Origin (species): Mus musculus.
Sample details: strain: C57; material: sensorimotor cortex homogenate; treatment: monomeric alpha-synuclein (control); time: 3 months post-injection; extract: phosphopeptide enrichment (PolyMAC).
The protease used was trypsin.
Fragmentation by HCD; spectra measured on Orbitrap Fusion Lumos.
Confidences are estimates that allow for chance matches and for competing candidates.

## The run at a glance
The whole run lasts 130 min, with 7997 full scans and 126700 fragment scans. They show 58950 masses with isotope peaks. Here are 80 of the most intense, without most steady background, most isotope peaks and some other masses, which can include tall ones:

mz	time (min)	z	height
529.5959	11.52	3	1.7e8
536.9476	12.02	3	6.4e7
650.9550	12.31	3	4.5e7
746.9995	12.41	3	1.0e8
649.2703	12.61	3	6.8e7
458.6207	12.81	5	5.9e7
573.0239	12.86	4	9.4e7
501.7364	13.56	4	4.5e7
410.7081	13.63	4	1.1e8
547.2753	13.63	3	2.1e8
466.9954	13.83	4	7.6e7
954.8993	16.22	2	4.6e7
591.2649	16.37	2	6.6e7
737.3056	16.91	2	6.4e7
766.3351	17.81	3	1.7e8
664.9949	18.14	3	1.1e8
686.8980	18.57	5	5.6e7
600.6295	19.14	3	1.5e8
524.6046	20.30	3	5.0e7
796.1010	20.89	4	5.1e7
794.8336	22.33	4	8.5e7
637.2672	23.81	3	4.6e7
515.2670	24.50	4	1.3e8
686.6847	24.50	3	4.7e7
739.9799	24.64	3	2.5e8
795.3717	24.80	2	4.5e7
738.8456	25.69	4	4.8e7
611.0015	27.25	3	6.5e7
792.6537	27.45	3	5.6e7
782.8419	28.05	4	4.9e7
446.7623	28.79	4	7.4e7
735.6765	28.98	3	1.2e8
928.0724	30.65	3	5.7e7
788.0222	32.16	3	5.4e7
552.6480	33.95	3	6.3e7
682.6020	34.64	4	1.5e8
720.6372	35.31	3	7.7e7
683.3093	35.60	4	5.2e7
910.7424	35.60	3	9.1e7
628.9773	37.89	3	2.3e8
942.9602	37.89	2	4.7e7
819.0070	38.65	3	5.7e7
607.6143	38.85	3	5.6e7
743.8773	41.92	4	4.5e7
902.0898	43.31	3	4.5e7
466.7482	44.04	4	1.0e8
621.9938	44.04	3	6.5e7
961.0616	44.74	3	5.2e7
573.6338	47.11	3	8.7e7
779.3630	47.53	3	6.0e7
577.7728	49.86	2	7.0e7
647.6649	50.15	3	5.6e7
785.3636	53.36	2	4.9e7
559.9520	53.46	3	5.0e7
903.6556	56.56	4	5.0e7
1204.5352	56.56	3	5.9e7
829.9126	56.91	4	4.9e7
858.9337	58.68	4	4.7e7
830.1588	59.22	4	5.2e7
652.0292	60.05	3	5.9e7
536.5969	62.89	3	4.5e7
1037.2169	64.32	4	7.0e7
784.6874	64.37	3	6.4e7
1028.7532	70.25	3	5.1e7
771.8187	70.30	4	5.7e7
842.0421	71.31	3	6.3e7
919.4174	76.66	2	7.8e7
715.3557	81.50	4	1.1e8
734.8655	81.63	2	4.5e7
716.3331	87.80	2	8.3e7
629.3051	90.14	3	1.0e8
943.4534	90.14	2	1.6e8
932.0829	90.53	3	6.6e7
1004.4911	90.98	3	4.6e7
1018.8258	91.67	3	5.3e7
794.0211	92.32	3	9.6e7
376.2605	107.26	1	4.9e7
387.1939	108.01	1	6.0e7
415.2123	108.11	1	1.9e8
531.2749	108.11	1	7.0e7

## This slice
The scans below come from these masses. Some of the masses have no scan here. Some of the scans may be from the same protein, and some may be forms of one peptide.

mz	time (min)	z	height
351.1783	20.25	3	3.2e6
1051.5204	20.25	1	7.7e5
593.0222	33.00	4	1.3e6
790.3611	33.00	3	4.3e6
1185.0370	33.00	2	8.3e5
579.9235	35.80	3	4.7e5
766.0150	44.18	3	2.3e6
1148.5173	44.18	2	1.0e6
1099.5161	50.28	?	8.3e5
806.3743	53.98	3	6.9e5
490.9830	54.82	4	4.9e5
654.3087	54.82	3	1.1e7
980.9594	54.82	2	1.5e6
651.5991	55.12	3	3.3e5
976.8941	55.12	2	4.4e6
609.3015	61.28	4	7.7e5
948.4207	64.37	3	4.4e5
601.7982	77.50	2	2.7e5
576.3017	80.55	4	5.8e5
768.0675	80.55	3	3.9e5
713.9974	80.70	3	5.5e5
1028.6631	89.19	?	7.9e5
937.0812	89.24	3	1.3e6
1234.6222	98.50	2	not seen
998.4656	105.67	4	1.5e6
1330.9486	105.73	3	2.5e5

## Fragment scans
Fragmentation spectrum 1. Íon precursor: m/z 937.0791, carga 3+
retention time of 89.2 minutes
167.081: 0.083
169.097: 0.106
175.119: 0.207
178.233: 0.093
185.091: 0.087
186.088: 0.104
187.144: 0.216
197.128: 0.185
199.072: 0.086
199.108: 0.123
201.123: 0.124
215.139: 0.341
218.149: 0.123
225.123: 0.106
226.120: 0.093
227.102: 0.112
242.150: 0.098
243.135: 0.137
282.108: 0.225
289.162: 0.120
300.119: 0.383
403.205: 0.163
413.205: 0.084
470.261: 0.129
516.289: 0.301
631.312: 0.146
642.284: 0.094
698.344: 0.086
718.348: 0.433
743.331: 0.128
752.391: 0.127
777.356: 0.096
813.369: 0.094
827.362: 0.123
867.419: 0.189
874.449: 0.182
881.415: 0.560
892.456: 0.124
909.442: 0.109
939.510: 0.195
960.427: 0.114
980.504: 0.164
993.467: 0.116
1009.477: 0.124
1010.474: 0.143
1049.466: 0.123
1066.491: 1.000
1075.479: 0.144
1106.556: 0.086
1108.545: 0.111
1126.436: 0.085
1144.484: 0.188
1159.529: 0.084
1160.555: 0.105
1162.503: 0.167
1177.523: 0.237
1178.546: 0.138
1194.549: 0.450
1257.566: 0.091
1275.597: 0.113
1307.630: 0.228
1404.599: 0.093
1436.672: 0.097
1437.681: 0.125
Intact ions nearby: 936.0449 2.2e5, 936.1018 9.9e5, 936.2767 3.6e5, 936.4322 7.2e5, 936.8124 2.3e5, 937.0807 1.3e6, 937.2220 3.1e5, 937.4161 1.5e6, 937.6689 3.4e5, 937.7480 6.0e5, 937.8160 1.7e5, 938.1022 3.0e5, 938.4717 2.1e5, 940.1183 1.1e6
Fragment assignments:
y1	175.119
internal-QG	186.088
internal-TL-CO	187.144
internal-TL-H2O	197.128
b2-H2O	199.072
internal-PT	199.108
internal-SL	201.123
internal-TL	215.139
internal-LE-H2O	225.123
internal-IQ	242.150
internal-LE	243.135
y2	289.162
b3-H2O	300.119
y3	403.205
b4-H2O	413.205
y4	516.289
y5	631.312
b7-H3PO4	698.344
y6	718.348
b8-H3PO4	813.369
y7	881.415
b9-H3PO4	960.427
y8	1009.477
y8 iso1	1010.474
y9-NH3	1049.466
y9	1066.491
b11-H3PO4	1162.503
y10-NH3	1177.523
y10	1194.549
y11	1307.630
y12	1436.672
y12 iso1	1437.681
Possible sequences:
#1 (ac)-SSTLS(ph)PTDFDSLEIQGQYSDINNR: 0.40
#2 (ac)-SS(ph)TLSPTDFDSLEIQGQYSDINNR: 0.20
#3 (ac)-S(ph)STLSPTDFDSLEIQGQYSDINNR: 0.20
#4 (ac)-SST(ph)LSPTDFDSLEIQGQYSDINNR: 0.10
Source protein: Spectrin beta chain (Sptbn2, Q68FG2)

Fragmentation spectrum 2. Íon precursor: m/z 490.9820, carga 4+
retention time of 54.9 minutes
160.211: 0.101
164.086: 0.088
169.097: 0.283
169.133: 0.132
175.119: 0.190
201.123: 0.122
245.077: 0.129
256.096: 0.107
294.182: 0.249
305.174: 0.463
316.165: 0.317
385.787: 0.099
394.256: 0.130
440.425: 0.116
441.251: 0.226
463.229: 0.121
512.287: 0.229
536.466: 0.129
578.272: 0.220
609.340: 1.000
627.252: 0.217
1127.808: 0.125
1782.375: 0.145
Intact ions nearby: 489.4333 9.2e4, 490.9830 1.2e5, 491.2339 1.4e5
Fragment assignments:
internal-PA	169.097
internal-ED	245.077
y2	294.182
y5 2+	305.174
internal-PAF	316.165
y3	441.251
y4	512.287
b11-H3PO4 2+	578.272
y5	609.340
b11 2+	627.252
Possible sequences:
#1 KQS(ph)GKAAEDEEVPAFFK: 0.90
Source protein: Dihydropyrimidinase-related protein 2 (Dpysl2, A0AAQ4VMY7)

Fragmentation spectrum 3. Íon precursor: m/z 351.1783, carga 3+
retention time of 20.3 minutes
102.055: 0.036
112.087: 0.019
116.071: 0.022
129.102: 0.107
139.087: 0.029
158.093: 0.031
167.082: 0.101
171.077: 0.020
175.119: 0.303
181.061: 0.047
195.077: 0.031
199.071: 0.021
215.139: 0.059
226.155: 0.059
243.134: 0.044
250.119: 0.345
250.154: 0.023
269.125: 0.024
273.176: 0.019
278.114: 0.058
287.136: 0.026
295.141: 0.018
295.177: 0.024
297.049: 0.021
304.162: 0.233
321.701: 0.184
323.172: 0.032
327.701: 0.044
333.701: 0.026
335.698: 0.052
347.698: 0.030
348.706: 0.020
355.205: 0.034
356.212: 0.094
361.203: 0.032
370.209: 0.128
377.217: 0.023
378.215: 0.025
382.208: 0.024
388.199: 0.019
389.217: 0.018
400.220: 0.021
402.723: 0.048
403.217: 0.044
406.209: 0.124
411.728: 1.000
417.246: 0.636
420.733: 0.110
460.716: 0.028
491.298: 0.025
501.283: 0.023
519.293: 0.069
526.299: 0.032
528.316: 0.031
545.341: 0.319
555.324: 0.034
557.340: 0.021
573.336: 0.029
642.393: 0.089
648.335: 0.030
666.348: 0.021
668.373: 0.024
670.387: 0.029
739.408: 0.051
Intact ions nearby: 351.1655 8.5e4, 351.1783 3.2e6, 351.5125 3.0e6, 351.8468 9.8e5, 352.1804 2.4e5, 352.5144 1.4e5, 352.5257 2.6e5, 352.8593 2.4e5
Fragment assignments:
Imm-E	102.055
Imm-R-NH3	112.087
y1-NH3	158.093
y1	175.119
a2	215.139
internal-PK	226.155
b2	243.134
y4 2+	273.176
y2-NH3	287.136
internal-ES(ph)	297.049
y2	304.162
y5 2+	321.701
y6-H3PO4 2+	356.212
y3-NH3	400.220
y3	417.246
y7-H3PO4 2+	420.733
y7-H2O 2+	460.716
y4-NH3	528.316
y4	545.341
y5	642.393
Possible sequences:
#1 IES(ph)PKLER: 0.99
Source protein: Heat shock protein 105 kDa (Hsph1, Q61699)

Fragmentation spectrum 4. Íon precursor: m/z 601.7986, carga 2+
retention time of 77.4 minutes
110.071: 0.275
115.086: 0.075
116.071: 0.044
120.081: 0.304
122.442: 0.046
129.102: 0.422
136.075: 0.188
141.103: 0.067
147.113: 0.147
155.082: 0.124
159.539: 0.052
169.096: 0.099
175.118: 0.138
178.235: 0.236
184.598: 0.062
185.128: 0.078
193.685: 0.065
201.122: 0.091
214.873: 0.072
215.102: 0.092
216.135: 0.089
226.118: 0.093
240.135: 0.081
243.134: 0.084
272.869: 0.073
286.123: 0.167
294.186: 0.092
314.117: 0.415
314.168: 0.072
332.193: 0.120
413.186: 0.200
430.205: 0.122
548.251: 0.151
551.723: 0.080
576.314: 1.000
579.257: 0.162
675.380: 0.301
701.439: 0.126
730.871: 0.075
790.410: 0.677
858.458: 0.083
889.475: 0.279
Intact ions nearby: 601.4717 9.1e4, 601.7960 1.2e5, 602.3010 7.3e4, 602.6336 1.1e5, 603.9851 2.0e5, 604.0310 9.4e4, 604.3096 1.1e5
Fragment assignments: none
Possible sequences: no peptide assigned

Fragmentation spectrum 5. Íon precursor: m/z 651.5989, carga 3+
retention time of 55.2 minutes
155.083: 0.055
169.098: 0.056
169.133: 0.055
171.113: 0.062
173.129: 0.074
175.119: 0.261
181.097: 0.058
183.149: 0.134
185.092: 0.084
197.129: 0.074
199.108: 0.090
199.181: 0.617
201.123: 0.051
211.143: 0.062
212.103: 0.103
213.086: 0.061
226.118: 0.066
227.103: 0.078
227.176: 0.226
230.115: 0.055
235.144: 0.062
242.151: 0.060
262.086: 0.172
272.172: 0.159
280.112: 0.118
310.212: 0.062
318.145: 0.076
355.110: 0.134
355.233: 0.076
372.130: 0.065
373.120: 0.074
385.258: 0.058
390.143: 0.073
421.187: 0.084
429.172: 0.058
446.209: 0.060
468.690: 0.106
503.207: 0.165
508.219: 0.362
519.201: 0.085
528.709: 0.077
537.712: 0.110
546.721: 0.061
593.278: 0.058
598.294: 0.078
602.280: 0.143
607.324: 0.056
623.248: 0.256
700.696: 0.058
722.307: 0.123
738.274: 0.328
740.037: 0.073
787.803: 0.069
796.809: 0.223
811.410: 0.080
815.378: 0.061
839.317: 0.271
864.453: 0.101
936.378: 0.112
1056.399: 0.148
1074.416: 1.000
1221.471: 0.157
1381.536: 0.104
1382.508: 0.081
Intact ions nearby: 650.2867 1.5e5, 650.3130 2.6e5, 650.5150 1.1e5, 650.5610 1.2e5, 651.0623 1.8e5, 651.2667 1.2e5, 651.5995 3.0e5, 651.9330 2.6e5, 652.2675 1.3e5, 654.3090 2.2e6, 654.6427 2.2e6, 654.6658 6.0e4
Fragment assignments:
y1	175.119
a2	199.181
b2	227.176
b3	355.233
internal-QTC(cam)	390.143
y3	421.187
y8 2+	468.690
y9-H3PO4 2+	503.207
y4	508.219
y10-H3PO4 2+	546.721
y5	623.248
y6	738.274
y7	839.317
y8	936.378
Possible sequences:
#1 LLQTC(cam)FSS(ph)PTDDSMDR: 0.90
#2 LLQTC(cam)FS(ph)SPTDDSMDR: 0.05
Source protein: Hsp70-binding protein 1 (Hspbp1, Q99P31)

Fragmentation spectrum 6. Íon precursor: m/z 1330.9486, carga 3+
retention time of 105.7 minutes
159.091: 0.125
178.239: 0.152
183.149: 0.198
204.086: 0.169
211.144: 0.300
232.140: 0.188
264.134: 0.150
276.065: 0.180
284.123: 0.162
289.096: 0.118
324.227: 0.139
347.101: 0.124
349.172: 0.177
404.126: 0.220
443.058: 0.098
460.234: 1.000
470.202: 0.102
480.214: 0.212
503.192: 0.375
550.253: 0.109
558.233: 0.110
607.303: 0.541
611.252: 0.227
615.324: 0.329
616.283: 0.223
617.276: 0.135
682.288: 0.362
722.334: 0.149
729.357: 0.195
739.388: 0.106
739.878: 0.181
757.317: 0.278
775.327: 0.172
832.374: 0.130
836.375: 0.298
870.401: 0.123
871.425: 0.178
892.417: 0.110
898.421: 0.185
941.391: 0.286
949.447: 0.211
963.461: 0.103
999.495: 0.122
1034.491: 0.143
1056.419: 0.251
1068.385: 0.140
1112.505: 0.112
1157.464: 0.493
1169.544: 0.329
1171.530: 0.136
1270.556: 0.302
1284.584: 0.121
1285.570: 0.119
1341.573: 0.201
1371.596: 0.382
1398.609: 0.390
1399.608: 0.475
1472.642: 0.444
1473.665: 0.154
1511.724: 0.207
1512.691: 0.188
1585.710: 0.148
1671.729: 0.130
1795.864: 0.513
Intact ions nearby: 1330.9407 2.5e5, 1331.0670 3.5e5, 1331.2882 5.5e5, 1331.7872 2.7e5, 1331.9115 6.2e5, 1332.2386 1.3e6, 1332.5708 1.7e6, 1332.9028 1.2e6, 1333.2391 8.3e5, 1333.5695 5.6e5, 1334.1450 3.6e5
Fragment assignments:
y2	232.140
b2	276.065
internal-C(cam)AG	289.096
b3	347.101
b4	404.126
y4	460.234
b5	503.192
y5	607.303
b6	616.283
y6	722.334
b7	729.357
y7	836.375
b8	892.417
y8	949.447
b9	963.461
b10	1034.491
y9	1112.505
y10	1169.544
y11	1284.584
y12	1341.573
y13	1398.609
y13 iso1	1399.608
y14	1511.724
y15	1671.729
Possible sequences:
#1 DC(cam)AGVILYAAEC(cam)ATQVALDGIQC(cam)LGGN(deam)GYINDFPMGR: 0.98
Source protein: Isovaleryl-CoA dehydrogenase, mitochondrial (Ivd, Q9JHI5)

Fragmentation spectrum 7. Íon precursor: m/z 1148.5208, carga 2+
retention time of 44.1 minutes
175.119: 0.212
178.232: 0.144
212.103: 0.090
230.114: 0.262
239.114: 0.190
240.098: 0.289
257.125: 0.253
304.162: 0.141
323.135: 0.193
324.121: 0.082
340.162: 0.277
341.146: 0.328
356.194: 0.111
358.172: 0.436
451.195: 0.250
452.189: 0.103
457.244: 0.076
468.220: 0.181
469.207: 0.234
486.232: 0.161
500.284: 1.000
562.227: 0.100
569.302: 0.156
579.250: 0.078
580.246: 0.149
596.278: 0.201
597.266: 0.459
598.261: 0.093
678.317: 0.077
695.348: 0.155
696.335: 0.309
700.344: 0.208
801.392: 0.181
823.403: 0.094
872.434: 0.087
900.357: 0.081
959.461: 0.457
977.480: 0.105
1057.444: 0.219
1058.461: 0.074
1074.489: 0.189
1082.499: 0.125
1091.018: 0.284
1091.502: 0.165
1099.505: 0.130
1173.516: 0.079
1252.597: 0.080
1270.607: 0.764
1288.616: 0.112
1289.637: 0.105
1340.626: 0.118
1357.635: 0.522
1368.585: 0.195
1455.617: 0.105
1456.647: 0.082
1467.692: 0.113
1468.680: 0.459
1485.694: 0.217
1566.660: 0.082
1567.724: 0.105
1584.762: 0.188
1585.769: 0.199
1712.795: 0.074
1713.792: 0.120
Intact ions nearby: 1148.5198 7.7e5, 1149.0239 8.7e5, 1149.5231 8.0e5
Fragment assignments:
y1	175.119
internal-QT-H2O	212.103
internal-QT	230.114
b2-H2O	239.114
b2-NH3	240.098
b2	257.125
y2	304.162
b3-H2O	340.162
b3-NH3	341.146
internal-QQV	356.194
b3	358.172
internal-TQQV	457.244
b4-H2O	468.220
b4-NH3	469.207
b4	486.232
y4	500.284
y5-H3PO4	569.302
b5-H2O	596.278
b5-NH3	597.266
b6-H2O	695.348
b6-NH3	696.335
y6-H3PO4	700.344
y7-H3PO4	801.392
b7-H2O	823.403
y8-H3PO4	872.434
y9-H3PO4	959.461
y9	1057.444
y10-H3PO4	1074.489
y12-H3PO4	1270.607
y13-H3PO4	1357.635
y12	1368.585
y13	1455.617
y14-H3PO4	1485.694
y14-NH3	1566.660
y15-H3PO4	1584.762
y15-H3PO4 iso1	1585.769
Possible sequences:
#1 QQTQQVQSPVDSATMS(ph)PVER: 0.99
Source protein: RAS protein activator like 2 (Rasal2, E9PW37)

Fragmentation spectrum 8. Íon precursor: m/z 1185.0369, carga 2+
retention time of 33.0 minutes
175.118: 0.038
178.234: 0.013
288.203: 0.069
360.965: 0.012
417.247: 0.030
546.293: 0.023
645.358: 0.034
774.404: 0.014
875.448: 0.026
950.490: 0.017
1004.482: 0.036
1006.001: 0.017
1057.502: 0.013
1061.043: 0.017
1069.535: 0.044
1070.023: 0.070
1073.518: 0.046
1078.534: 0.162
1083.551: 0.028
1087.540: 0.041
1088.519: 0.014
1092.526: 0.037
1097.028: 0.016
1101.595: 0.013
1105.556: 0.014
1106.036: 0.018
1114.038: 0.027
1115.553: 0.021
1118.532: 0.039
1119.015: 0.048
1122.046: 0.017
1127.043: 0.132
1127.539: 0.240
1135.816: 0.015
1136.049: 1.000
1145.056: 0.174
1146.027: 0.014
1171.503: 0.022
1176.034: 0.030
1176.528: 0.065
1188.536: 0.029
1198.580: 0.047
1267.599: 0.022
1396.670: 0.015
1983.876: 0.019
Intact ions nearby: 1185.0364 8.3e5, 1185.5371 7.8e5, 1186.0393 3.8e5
Fragment assignments:
y1	175.118
y2	288.203
y3	417.247
y4	546.293
y5	645.358
y6	774.404
y7	875.448
y16-H3PO4 2+	950.490
y8	1004.482
y9-H3PO4	1073.518
y18-H3PO4 2+	1078.534
b9	1083.551
y18-H2O 2+	1118.532
y18-NH3 2+	1119.015
y18 2+	1127.539
precursor-H3PO4 2+	1136.049
y9	1171.503
precursor-H2O 2+	1176.034
precursor-NH3 2+	1176.528
y10-H3PO4	1188.536
b10	1198.580
b11-H3PO4	1267.599
b12-H3PO4	1396.670
b17-H3PO4	1983.876
Possible sequences:
#1 DQQGQELKRDS(ph)ETEVEELR: 0.99
Source protein: Oxidation resistance protein 1 (Oxr1, Q4KMM3)

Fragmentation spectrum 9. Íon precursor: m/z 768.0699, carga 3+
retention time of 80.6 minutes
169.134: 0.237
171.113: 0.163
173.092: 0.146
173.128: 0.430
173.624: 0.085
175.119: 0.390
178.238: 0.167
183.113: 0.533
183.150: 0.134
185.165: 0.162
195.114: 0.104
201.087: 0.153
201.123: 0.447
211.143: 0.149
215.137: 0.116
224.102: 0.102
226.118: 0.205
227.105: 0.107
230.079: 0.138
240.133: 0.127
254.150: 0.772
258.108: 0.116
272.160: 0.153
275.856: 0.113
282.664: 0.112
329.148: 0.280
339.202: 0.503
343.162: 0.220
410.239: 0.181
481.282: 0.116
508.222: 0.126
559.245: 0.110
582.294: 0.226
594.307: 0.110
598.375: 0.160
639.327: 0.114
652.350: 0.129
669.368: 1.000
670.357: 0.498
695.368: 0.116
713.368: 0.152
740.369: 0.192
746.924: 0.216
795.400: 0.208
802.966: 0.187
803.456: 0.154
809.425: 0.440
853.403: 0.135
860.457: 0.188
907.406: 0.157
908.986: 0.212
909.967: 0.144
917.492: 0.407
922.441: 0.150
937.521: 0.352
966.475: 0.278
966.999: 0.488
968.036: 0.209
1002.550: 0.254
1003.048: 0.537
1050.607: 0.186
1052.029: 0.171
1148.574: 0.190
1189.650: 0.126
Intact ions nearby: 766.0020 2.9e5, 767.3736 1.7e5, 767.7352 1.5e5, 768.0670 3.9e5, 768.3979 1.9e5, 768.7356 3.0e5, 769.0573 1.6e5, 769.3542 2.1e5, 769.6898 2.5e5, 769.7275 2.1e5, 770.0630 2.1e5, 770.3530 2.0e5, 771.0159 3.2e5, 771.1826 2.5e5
Fragment assignments:
internal-AV	171.113
internal-TA	173.092
a2	173.128
y1	175.119
b2-H2O	183.113
internal-PP	195.114
internal-AE	201.087
b2	201.123
internal-ND	230.079
b3-H2O	254.150
internal-EQ	258.108
b3	272.160
internal-VND	329.148
internal-NDI	343.162
b6-H2O	582.294
y6-NH3	652.350
y6	669.368
y12 2+	695.368
y14 2+	795.400
y15-H3PO4 2+	802.966
y8-H3PO4	809.425
y16-H3PO4 2+	860.457
y8	907.406
y17-H3PO4 2+	917.492
y9-H3PO4	937.521
y17 2+	966.475
y19-H3PO4 2+	1002.550
y19-H3PO4 2+ iso1	1003.048
y10-H3PO4	1050.607
y10	1148.574
Possible sequences:
#1 VTAVNDIAEQLLKAS(ph)PPGKDR: 0.99
Source protein: Spectrin beta chain (Sptbn2, Q68FG2)

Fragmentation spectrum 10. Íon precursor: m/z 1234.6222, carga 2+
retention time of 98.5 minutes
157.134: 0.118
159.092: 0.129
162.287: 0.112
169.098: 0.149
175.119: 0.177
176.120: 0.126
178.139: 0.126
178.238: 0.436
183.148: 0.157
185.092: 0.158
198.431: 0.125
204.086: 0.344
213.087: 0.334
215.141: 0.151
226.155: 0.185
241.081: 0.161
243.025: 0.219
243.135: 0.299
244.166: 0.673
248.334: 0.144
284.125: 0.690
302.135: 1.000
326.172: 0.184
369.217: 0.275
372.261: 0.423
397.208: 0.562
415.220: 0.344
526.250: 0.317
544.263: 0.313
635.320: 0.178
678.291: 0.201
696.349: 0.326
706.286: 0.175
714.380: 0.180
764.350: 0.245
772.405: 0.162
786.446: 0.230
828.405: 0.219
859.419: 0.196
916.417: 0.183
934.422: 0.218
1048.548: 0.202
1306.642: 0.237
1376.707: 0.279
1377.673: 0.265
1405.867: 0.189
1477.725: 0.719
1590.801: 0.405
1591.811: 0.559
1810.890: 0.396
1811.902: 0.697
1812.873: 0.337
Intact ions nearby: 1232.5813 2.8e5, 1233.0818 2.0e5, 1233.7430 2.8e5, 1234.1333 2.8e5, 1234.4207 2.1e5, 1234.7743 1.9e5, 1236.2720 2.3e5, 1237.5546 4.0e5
Fragment assignments:
Imm-W	159.092
b2-H2O	213.087
internal-LT	215.141
y2-H2O	226.155
internal-IE	243.135
y2	244.166
b3-H2O	284.125
b3	302.135
y3	372.261
b4-H2O	397.208
b4	415.220
b5-H2O	526.250
b5	544.263
b7-H2O	696.349
b7	714.380
y6	786.446
b8-H2O	859.419
y8	1048.548
y11	1376.707
y12	1477.725
y13	1590.801
y13 iso1	1591.811
y15	1810.890
y15 iso1	1811.902
Possible sequences:
#1 ETAIELGYLTAEQFDEWVKPK with an M+1 precursor: 0.60
#2 ETAIELGYLTAEQ(deam)FDEWVKPK: 0.25
Source protein: Fumarate hydratase, mitochondrial (Fh, P97807)

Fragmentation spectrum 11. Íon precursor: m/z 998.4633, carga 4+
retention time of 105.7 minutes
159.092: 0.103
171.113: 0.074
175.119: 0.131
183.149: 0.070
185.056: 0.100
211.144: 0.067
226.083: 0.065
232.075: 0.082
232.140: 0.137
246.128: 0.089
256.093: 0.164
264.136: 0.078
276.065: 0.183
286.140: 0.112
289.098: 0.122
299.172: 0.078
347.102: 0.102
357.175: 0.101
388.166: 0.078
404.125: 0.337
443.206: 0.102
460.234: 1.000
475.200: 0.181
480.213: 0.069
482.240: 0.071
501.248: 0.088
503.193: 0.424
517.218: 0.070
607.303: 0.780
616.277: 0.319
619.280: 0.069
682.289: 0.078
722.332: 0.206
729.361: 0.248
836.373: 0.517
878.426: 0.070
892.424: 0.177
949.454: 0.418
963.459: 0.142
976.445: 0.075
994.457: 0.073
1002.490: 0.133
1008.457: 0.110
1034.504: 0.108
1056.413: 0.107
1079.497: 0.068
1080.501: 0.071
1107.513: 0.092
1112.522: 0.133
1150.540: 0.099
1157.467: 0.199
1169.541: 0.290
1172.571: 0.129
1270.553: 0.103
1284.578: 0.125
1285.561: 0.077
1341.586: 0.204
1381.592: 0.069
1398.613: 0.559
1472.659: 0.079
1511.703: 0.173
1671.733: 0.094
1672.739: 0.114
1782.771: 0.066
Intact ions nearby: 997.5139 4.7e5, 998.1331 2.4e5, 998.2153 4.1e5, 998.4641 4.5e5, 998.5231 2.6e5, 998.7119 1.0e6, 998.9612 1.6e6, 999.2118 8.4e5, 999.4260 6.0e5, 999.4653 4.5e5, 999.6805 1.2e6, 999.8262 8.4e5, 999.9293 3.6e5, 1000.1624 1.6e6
Same neutral mass as scan 6, in a different charge state and at about the same time. Shared peaks include that scan's y8, y9, y10, y11, y12, y13, y14 and y15.
Fragment assignments:
internal-VA	171.113
y1	175.119
internal-C(cam)A	232.075
y2	232.140
b2	276.065
internal-LDG	286.140
internal-QC(cam)	289.098
internal-QVA	299.172
b3	347.102
internal-ALDG	357.175
internal-C(cam)AGV	388.166
b4	404.125
y4-NH3	443.206
y4	460.234
a5	475.200
b5	503.193
y5	607.303
b6	616.277
y6	722.332
b7	729.361
y7	836.373
b8	892.424
y8	949.454
b9	963.459
y18-H2O 2+	976.445
b10	1034.504
y9	1112.522
y10	1169.541
y11	1284.578
y12	1341.586
y13-NH3	1381.592
y13	1398.613
y14	1511.703
y15	1671.733
y15 iso1	1672.739
y16-NH3	1782.771
Possible sequences:
#1 DC(cam)AGVILYAAEC(cam)ATQVALDGIQC(cam)LGGN(deam)GYINDFPMGR: 0.98
Source protein: Isovaleryl-CoA dehydrogenase, mitochondrial (Ivd, Q9JHI5)

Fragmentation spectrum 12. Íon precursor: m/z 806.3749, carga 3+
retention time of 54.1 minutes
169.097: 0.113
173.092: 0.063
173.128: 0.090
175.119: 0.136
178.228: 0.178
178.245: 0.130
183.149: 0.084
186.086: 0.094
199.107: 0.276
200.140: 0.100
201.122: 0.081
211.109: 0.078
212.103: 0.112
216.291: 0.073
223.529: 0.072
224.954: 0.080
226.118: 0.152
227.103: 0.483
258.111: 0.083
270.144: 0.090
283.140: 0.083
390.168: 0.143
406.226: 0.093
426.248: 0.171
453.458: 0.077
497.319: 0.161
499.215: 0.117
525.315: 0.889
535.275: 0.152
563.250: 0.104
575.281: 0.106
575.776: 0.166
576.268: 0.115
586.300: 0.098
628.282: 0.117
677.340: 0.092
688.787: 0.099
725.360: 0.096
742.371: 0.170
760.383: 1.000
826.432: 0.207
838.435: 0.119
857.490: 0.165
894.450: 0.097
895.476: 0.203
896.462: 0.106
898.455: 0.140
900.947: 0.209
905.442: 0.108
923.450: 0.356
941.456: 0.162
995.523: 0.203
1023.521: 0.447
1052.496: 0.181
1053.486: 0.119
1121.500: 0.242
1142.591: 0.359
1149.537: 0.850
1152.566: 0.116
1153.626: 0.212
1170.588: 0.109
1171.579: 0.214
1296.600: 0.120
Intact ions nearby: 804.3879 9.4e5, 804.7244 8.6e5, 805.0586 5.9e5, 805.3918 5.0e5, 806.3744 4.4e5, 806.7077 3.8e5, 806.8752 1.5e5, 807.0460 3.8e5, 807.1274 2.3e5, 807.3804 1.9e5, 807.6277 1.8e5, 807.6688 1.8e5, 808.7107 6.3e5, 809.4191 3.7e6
Fragment assignments:
internal-TV-CO	173.128
internal-GQ	186.086
internal-PE-CO	199.107
internal-TV	201.122
internal-PQ	226.118
internal-PE	227.103
internal-QE	258.111
internal-PEY	390.168
y4	406.226
b4-H3PO4	426.248
internal-PSEGQ	499.215
b5-H3PO4	525.315
y5	535.275
y10 2+	575.281
y7-H2O	742.371
y7	760.383
b8-H3PO4	838.435
b9-H3PO4	895.476
y8-H2O	905.442
y8	923.450
b10-H3PO4	1023.521
y9	1052.496
b10	1121.500
y10	1149.537
b11-H3PO4	1170.588
y11	1296.600
Possible sequences:
#1 RTVS(ph)VPSEGQFPEYPQEGTTK: 0.80
#2 RT(ph)VSVPSEGQFPEYPQEGTTK: 0.20
Source protein: RAS protein activator like 2 (Rasal2, E9PW37)

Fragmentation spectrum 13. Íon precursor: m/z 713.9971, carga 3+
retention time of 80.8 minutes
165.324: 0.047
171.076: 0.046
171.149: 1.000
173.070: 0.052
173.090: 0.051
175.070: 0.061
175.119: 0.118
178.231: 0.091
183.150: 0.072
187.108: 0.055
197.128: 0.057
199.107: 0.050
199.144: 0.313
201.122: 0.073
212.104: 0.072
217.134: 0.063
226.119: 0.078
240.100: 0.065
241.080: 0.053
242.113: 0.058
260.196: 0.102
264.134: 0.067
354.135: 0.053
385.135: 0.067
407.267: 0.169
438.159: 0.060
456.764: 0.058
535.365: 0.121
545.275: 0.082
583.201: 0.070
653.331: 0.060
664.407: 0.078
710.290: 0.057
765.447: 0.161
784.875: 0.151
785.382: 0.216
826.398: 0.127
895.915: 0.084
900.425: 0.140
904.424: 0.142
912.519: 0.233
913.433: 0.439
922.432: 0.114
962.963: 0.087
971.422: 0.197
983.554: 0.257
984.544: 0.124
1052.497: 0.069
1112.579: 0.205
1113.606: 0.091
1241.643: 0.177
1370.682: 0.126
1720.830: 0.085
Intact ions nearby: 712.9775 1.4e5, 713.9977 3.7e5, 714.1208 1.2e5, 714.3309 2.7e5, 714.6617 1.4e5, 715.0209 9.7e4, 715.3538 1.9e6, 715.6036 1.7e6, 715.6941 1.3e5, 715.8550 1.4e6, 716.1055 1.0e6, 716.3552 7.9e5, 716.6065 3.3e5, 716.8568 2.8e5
Fragment assignments:
a2	171.149
internal-SS	175.070
internal-VS	187.108
b2	199.144
y2	260.196
y3	407.267
y7 2+	456.764
y4	535.365
y5	664.407
y6	765.447
y13-H3PO4 2+	784.875
y13-H3PO4 2+ iso1	785.382
y7	912.519
y16-H3PO4 2+	922.432
y16 2+	971.422
y8	983.554
y10	1241.643
y11	1370.682
Possible sequences:
#1 VVSSTS(ph)EEEEAFTEKFLK: 0.75
#2 VVSS(ph)TSEEEEAFTEKFLK: 0.10
#3 VVS(ph)STSEEEEAFTEKFLK: 0.05
#4 VVSST(ph)SEEEEAFTEKFLK: 0.05
Source protein: Oxidation resistance protein 1 (Oxr1, Q4KMM3)

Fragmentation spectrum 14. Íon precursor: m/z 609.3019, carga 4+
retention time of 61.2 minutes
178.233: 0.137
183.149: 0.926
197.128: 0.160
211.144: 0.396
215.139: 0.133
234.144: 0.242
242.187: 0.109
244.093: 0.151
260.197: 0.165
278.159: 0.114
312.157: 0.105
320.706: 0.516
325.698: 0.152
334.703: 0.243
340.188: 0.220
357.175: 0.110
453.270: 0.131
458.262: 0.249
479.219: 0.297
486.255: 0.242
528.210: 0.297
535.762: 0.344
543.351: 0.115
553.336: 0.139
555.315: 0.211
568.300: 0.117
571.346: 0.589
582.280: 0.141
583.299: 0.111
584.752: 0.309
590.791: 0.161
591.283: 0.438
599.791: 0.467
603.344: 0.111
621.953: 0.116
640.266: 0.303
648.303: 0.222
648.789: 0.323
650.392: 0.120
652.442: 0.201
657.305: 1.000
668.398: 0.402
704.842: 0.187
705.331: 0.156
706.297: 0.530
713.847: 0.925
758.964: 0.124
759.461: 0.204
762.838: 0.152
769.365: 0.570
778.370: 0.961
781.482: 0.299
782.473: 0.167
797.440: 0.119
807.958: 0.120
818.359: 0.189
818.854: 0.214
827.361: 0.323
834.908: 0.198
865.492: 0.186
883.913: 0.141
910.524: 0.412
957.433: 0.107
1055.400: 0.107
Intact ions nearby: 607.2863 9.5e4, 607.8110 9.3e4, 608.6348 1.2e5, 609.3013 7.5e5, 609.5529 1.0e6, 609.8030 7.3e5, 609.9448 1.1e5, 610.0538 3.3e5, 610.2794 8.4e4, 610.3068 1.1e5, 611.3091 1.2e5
Fragment assignments:
internal-LP-CO	183.149
internal-LP	211.144
y2	234.144
b2	242.187
internal-DQ	244.093
b6-H2O 2+	325.698
b6 2+	334.703
internal-PIE	340.188
internal-LDQ	357.175
internal-LPIE	453.270
b4	458.262
y9-H3PO4 2+	479.219
y9 2+	528.210
y10-H3PO4 2+	535.762
a5	543.351
b5-H2O	553.336
internal-PIELD	568.300
b5	571.346
y10 2+	584.752
y11-H3PO4 2+	599.791
y16 3+	621.953
y11-NH3 2+	640.266
y11 2+	648.789
b6-H2O	650.392
y12-H3PO4 2+	657.305
b6	668.398
y12 2+	706.297
y13-H3PO4 2+	713.847
y13 2+	762.838
y14-H3PO4 2+	778.370
b7	781.482
y14-H2O 2+	818.359
y14-NH3 2+	818.854
y14 2+	827.361
y15-H3PO4 2+	834.908
y15 2+	883.913
b8	910.524
y9-H3PO4	957.433
y9	1055.400
Possible sequences:
#1 IKESLPIELDQLSGRGS(ph)C(cam)HSK: 0.50
#2 IKESLPIELDQLS(ph)GRGSC(cam)HSK: 0.35
#3 IKESLPIELDQLSGRGSC(cam)HS(ph)K: 0.10
Source protein: Oxidation resistance protein 1 (Oxr1, Q4KMM3)

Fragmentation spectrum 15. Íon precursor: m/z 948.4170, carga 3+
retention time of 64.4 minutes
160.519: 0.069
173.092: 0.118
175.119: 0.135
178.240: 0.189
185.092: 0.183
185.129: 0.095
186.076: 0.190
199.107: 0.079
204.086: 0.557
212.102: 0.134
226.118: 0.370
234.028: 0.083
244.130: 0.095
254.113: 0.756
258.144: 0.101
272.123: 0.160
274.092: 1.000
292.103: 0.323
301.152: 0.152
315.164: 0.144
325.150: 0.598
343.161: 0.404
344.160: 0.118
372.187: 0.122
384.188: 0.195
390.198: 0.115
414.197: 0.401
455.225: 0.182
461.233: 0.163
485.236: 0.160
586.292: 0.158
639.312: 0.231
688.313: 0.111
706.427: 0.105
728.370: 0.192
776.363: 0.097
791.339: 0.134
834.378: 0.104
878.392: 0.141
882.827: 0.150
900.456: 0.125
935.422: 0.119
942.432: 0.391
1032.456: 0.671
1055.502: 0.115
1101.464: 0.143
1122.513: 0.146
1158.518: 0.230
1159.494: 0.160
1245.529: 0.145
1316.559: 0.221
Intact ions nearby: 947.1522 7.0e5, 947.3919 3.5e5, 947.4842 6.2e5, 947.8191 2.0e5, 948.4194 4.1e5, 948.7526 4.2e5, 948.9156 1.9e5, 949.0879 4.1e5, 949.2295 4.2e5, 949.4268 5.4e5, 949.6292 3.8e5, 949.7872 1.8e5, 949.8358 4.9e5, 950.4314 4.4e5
Fragment assignments:
internal-AT	173.092
b2	185.092
a3	244.130
b3-H2O	254.113
y2-H2O	258.144
b3	272.123
internal-ASAA	301.152
y3-H2O	315.164
b4-H2O	325.150
b4	343.161
y4-H2O	372.187
y4	390.198
b5	414.197
y5	461.233
b6	485.236
b7	586.292
b8-H2O	639.312
b9	728.370
y9	791.339
y10	878.392
y11	935.422
y12	1032.456
y13-H3PO4	1101.464
y14-H3PO4	1158.518
y15-H3PO4	1245.529
y16-H3PO4	1316.559
Possible sequences:
#1 (ac)-AASAAATAAASAATAASAASGS(ph)PGSGEGSAGGEK: 0.90
Source protein: Transcription intermediary factor 1-beta (Trim28, Q62318)

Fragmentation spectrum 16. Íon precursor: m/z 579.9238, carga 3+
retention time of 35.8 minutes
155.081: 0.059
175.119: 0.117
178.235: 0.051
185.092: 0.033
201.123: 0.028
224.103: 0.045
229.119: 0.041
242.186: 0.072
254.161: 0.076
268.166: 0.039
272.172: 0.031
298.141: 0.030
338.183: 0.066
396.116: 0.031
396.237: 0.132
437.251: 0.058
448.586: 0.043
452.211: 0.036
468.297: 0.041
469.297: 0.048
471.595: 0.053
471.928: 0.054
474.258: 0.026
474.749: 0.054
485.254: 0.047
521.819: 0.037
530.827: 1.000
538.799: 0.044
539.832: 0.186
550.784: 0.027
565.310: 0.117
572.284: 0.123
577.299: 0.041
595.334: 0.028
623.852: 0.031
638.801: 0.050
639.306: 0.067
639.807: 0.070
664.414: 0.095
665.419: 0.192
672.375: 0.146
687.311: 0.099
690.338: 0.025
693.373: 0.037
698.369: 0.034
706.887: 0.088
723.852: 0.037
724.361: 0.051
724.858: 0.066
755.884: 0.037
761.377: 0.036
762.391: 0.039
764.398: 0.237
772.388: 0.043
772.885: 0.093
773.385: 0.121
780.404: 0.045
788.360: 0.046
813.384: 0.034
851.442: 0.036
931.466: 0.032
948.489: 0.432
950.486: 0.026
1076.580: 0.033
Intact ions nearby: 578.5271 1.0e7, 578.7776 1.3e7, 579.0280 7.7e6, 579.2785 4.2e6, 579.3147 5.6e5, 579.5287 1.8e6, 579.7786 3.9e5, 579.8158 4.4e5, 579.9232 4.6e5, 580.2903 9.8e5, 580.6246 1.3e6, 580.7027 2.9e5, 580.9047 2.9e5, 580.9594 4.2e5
Fragment assignments:
y1	175.119
b2	242.186
y3	485.254
y4	572.284
y5	687.311
y6	788.360
Possible sequences:
#1 LKS(ph)PSQDNTDSYFR: 0.70
#2 LKSPS(ph)QDNTDSYFR: 0.15
Source protein: RAS protein activator like 2 (Rasal2, E9PW37)

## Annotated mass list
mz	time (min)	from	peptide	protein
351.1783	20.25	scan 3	IES(ph)PKLER	Hsph1
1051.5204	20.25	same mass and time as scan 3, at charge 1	IES(ph)PKLER	Hsph1
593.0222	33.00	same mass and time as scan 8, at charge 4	DQQGQELKRDS(ph)ETEVEELR	Oxr1
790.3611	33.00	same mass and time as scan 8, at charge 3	DQQGQELKRDS(ph)ETEVEELR	Oxr1
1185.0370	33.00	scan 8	DQQGQELKRDS(ph)ETEVEELR	Oxr1
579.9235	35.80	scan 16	LKS(ph)PSQDNTDSYFR (site uncertain)	Rasal2
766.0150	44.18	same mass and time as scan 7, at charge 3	QQTQQVQSPVDSATMS(ph)PVER	Rasal2
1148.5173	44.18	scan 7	QQTQQVQSPVDSATMS(ph)PVER	Rasal2
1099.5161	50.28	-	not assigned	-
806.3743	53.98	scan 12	RTVS(ph)VPSEGQFPEYPQEGTTK (site uncertain)	Rasal2
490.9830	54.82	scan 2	KQS(ph)GKAAEDEEVPAFFK	Dpysl2
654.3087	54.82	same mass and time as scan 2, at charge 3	KQS(ph)GKAAEDEEVPAFFK	Dpysl2
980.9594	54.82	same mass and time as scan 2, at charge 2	KQS(ph)GKAAEDEEVPAFFK	Dpysl2
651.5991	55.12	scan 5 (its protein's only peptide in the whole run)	LLQTC(cam)FSS(ph)PTDDSMDR (site uncertain)	Hspbp1 (rests on one peptide)
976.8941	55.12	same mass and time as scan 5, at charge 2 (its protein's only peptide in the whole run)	LLQTC(cam)FSS(ph)PTDDSMDR (site uncertain)	Hspbp1 (rests on one peptide)
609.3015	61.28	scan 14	IKESLPIELDQLSGRGS(ph)C(cam)HSK (site uncertain)	Oxr1
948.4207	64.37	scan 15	(ac)-AASAAATAAASAATAASAASGS(ph)PGSGEGSAGGEK	Trim28
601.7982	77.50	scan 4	not assigned	-
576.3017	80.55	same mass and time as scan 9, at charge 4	VTAVNDIAEQLLKAS(ph)PPGKDR	Sptbn2
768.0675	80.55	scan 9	VTAVNDIAEQLLKAS(ph)PPGKDR	Sptbn2
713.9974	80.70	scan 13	VVSSTS(ph)EEEEAFTEKFLK (site uncertain)	Oxr1
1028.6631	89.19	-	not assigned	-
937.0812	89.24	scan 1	(ac)-SSTLS(ph)PTDFDSLEIQGQYSDINNR (site uncertain)	Sptbn2
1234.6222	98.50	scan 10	ETAIELGYLTAEQFDEWVKPK with an M+1 precursor (uncertain)	Fh
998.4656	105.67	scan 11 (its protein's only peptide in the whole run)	DC(cam)AGVILYAAEC(cam)ATQVALDGIQC(cam)LGGN(deam)GYINDFPMGR	Ivd (rests on one peptide)
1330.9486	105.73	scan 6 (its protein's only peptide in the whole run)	DC(cam)AGVILYAAEC(cam)ATQVALDGIQC(cam)LGGN(deam)GYINDFPMGR	Ivd (rests on one peptide)

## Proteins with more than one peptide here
- Scans 1 and 9: 2 peptides of Spectrin beta chain (Sptbn2, Q68FG2). These scans cover residues 2-25 and 908-928 of its 2388 residues.
- Scans 7, 12 and 16: 3 peptides of RAS protein activator like 2 (Rasal2, E9PW37). These scans cover residues 130-150, 808-821 and 1086-1105 of its 1286 residues.
- Scans 8, 13 and 14: 3 peptides of Oxidation resistance protein 1 (Oxr1, Q4KMM3). These scans cover residues 199-216, 282-302 and 478-496 of its 866 residues.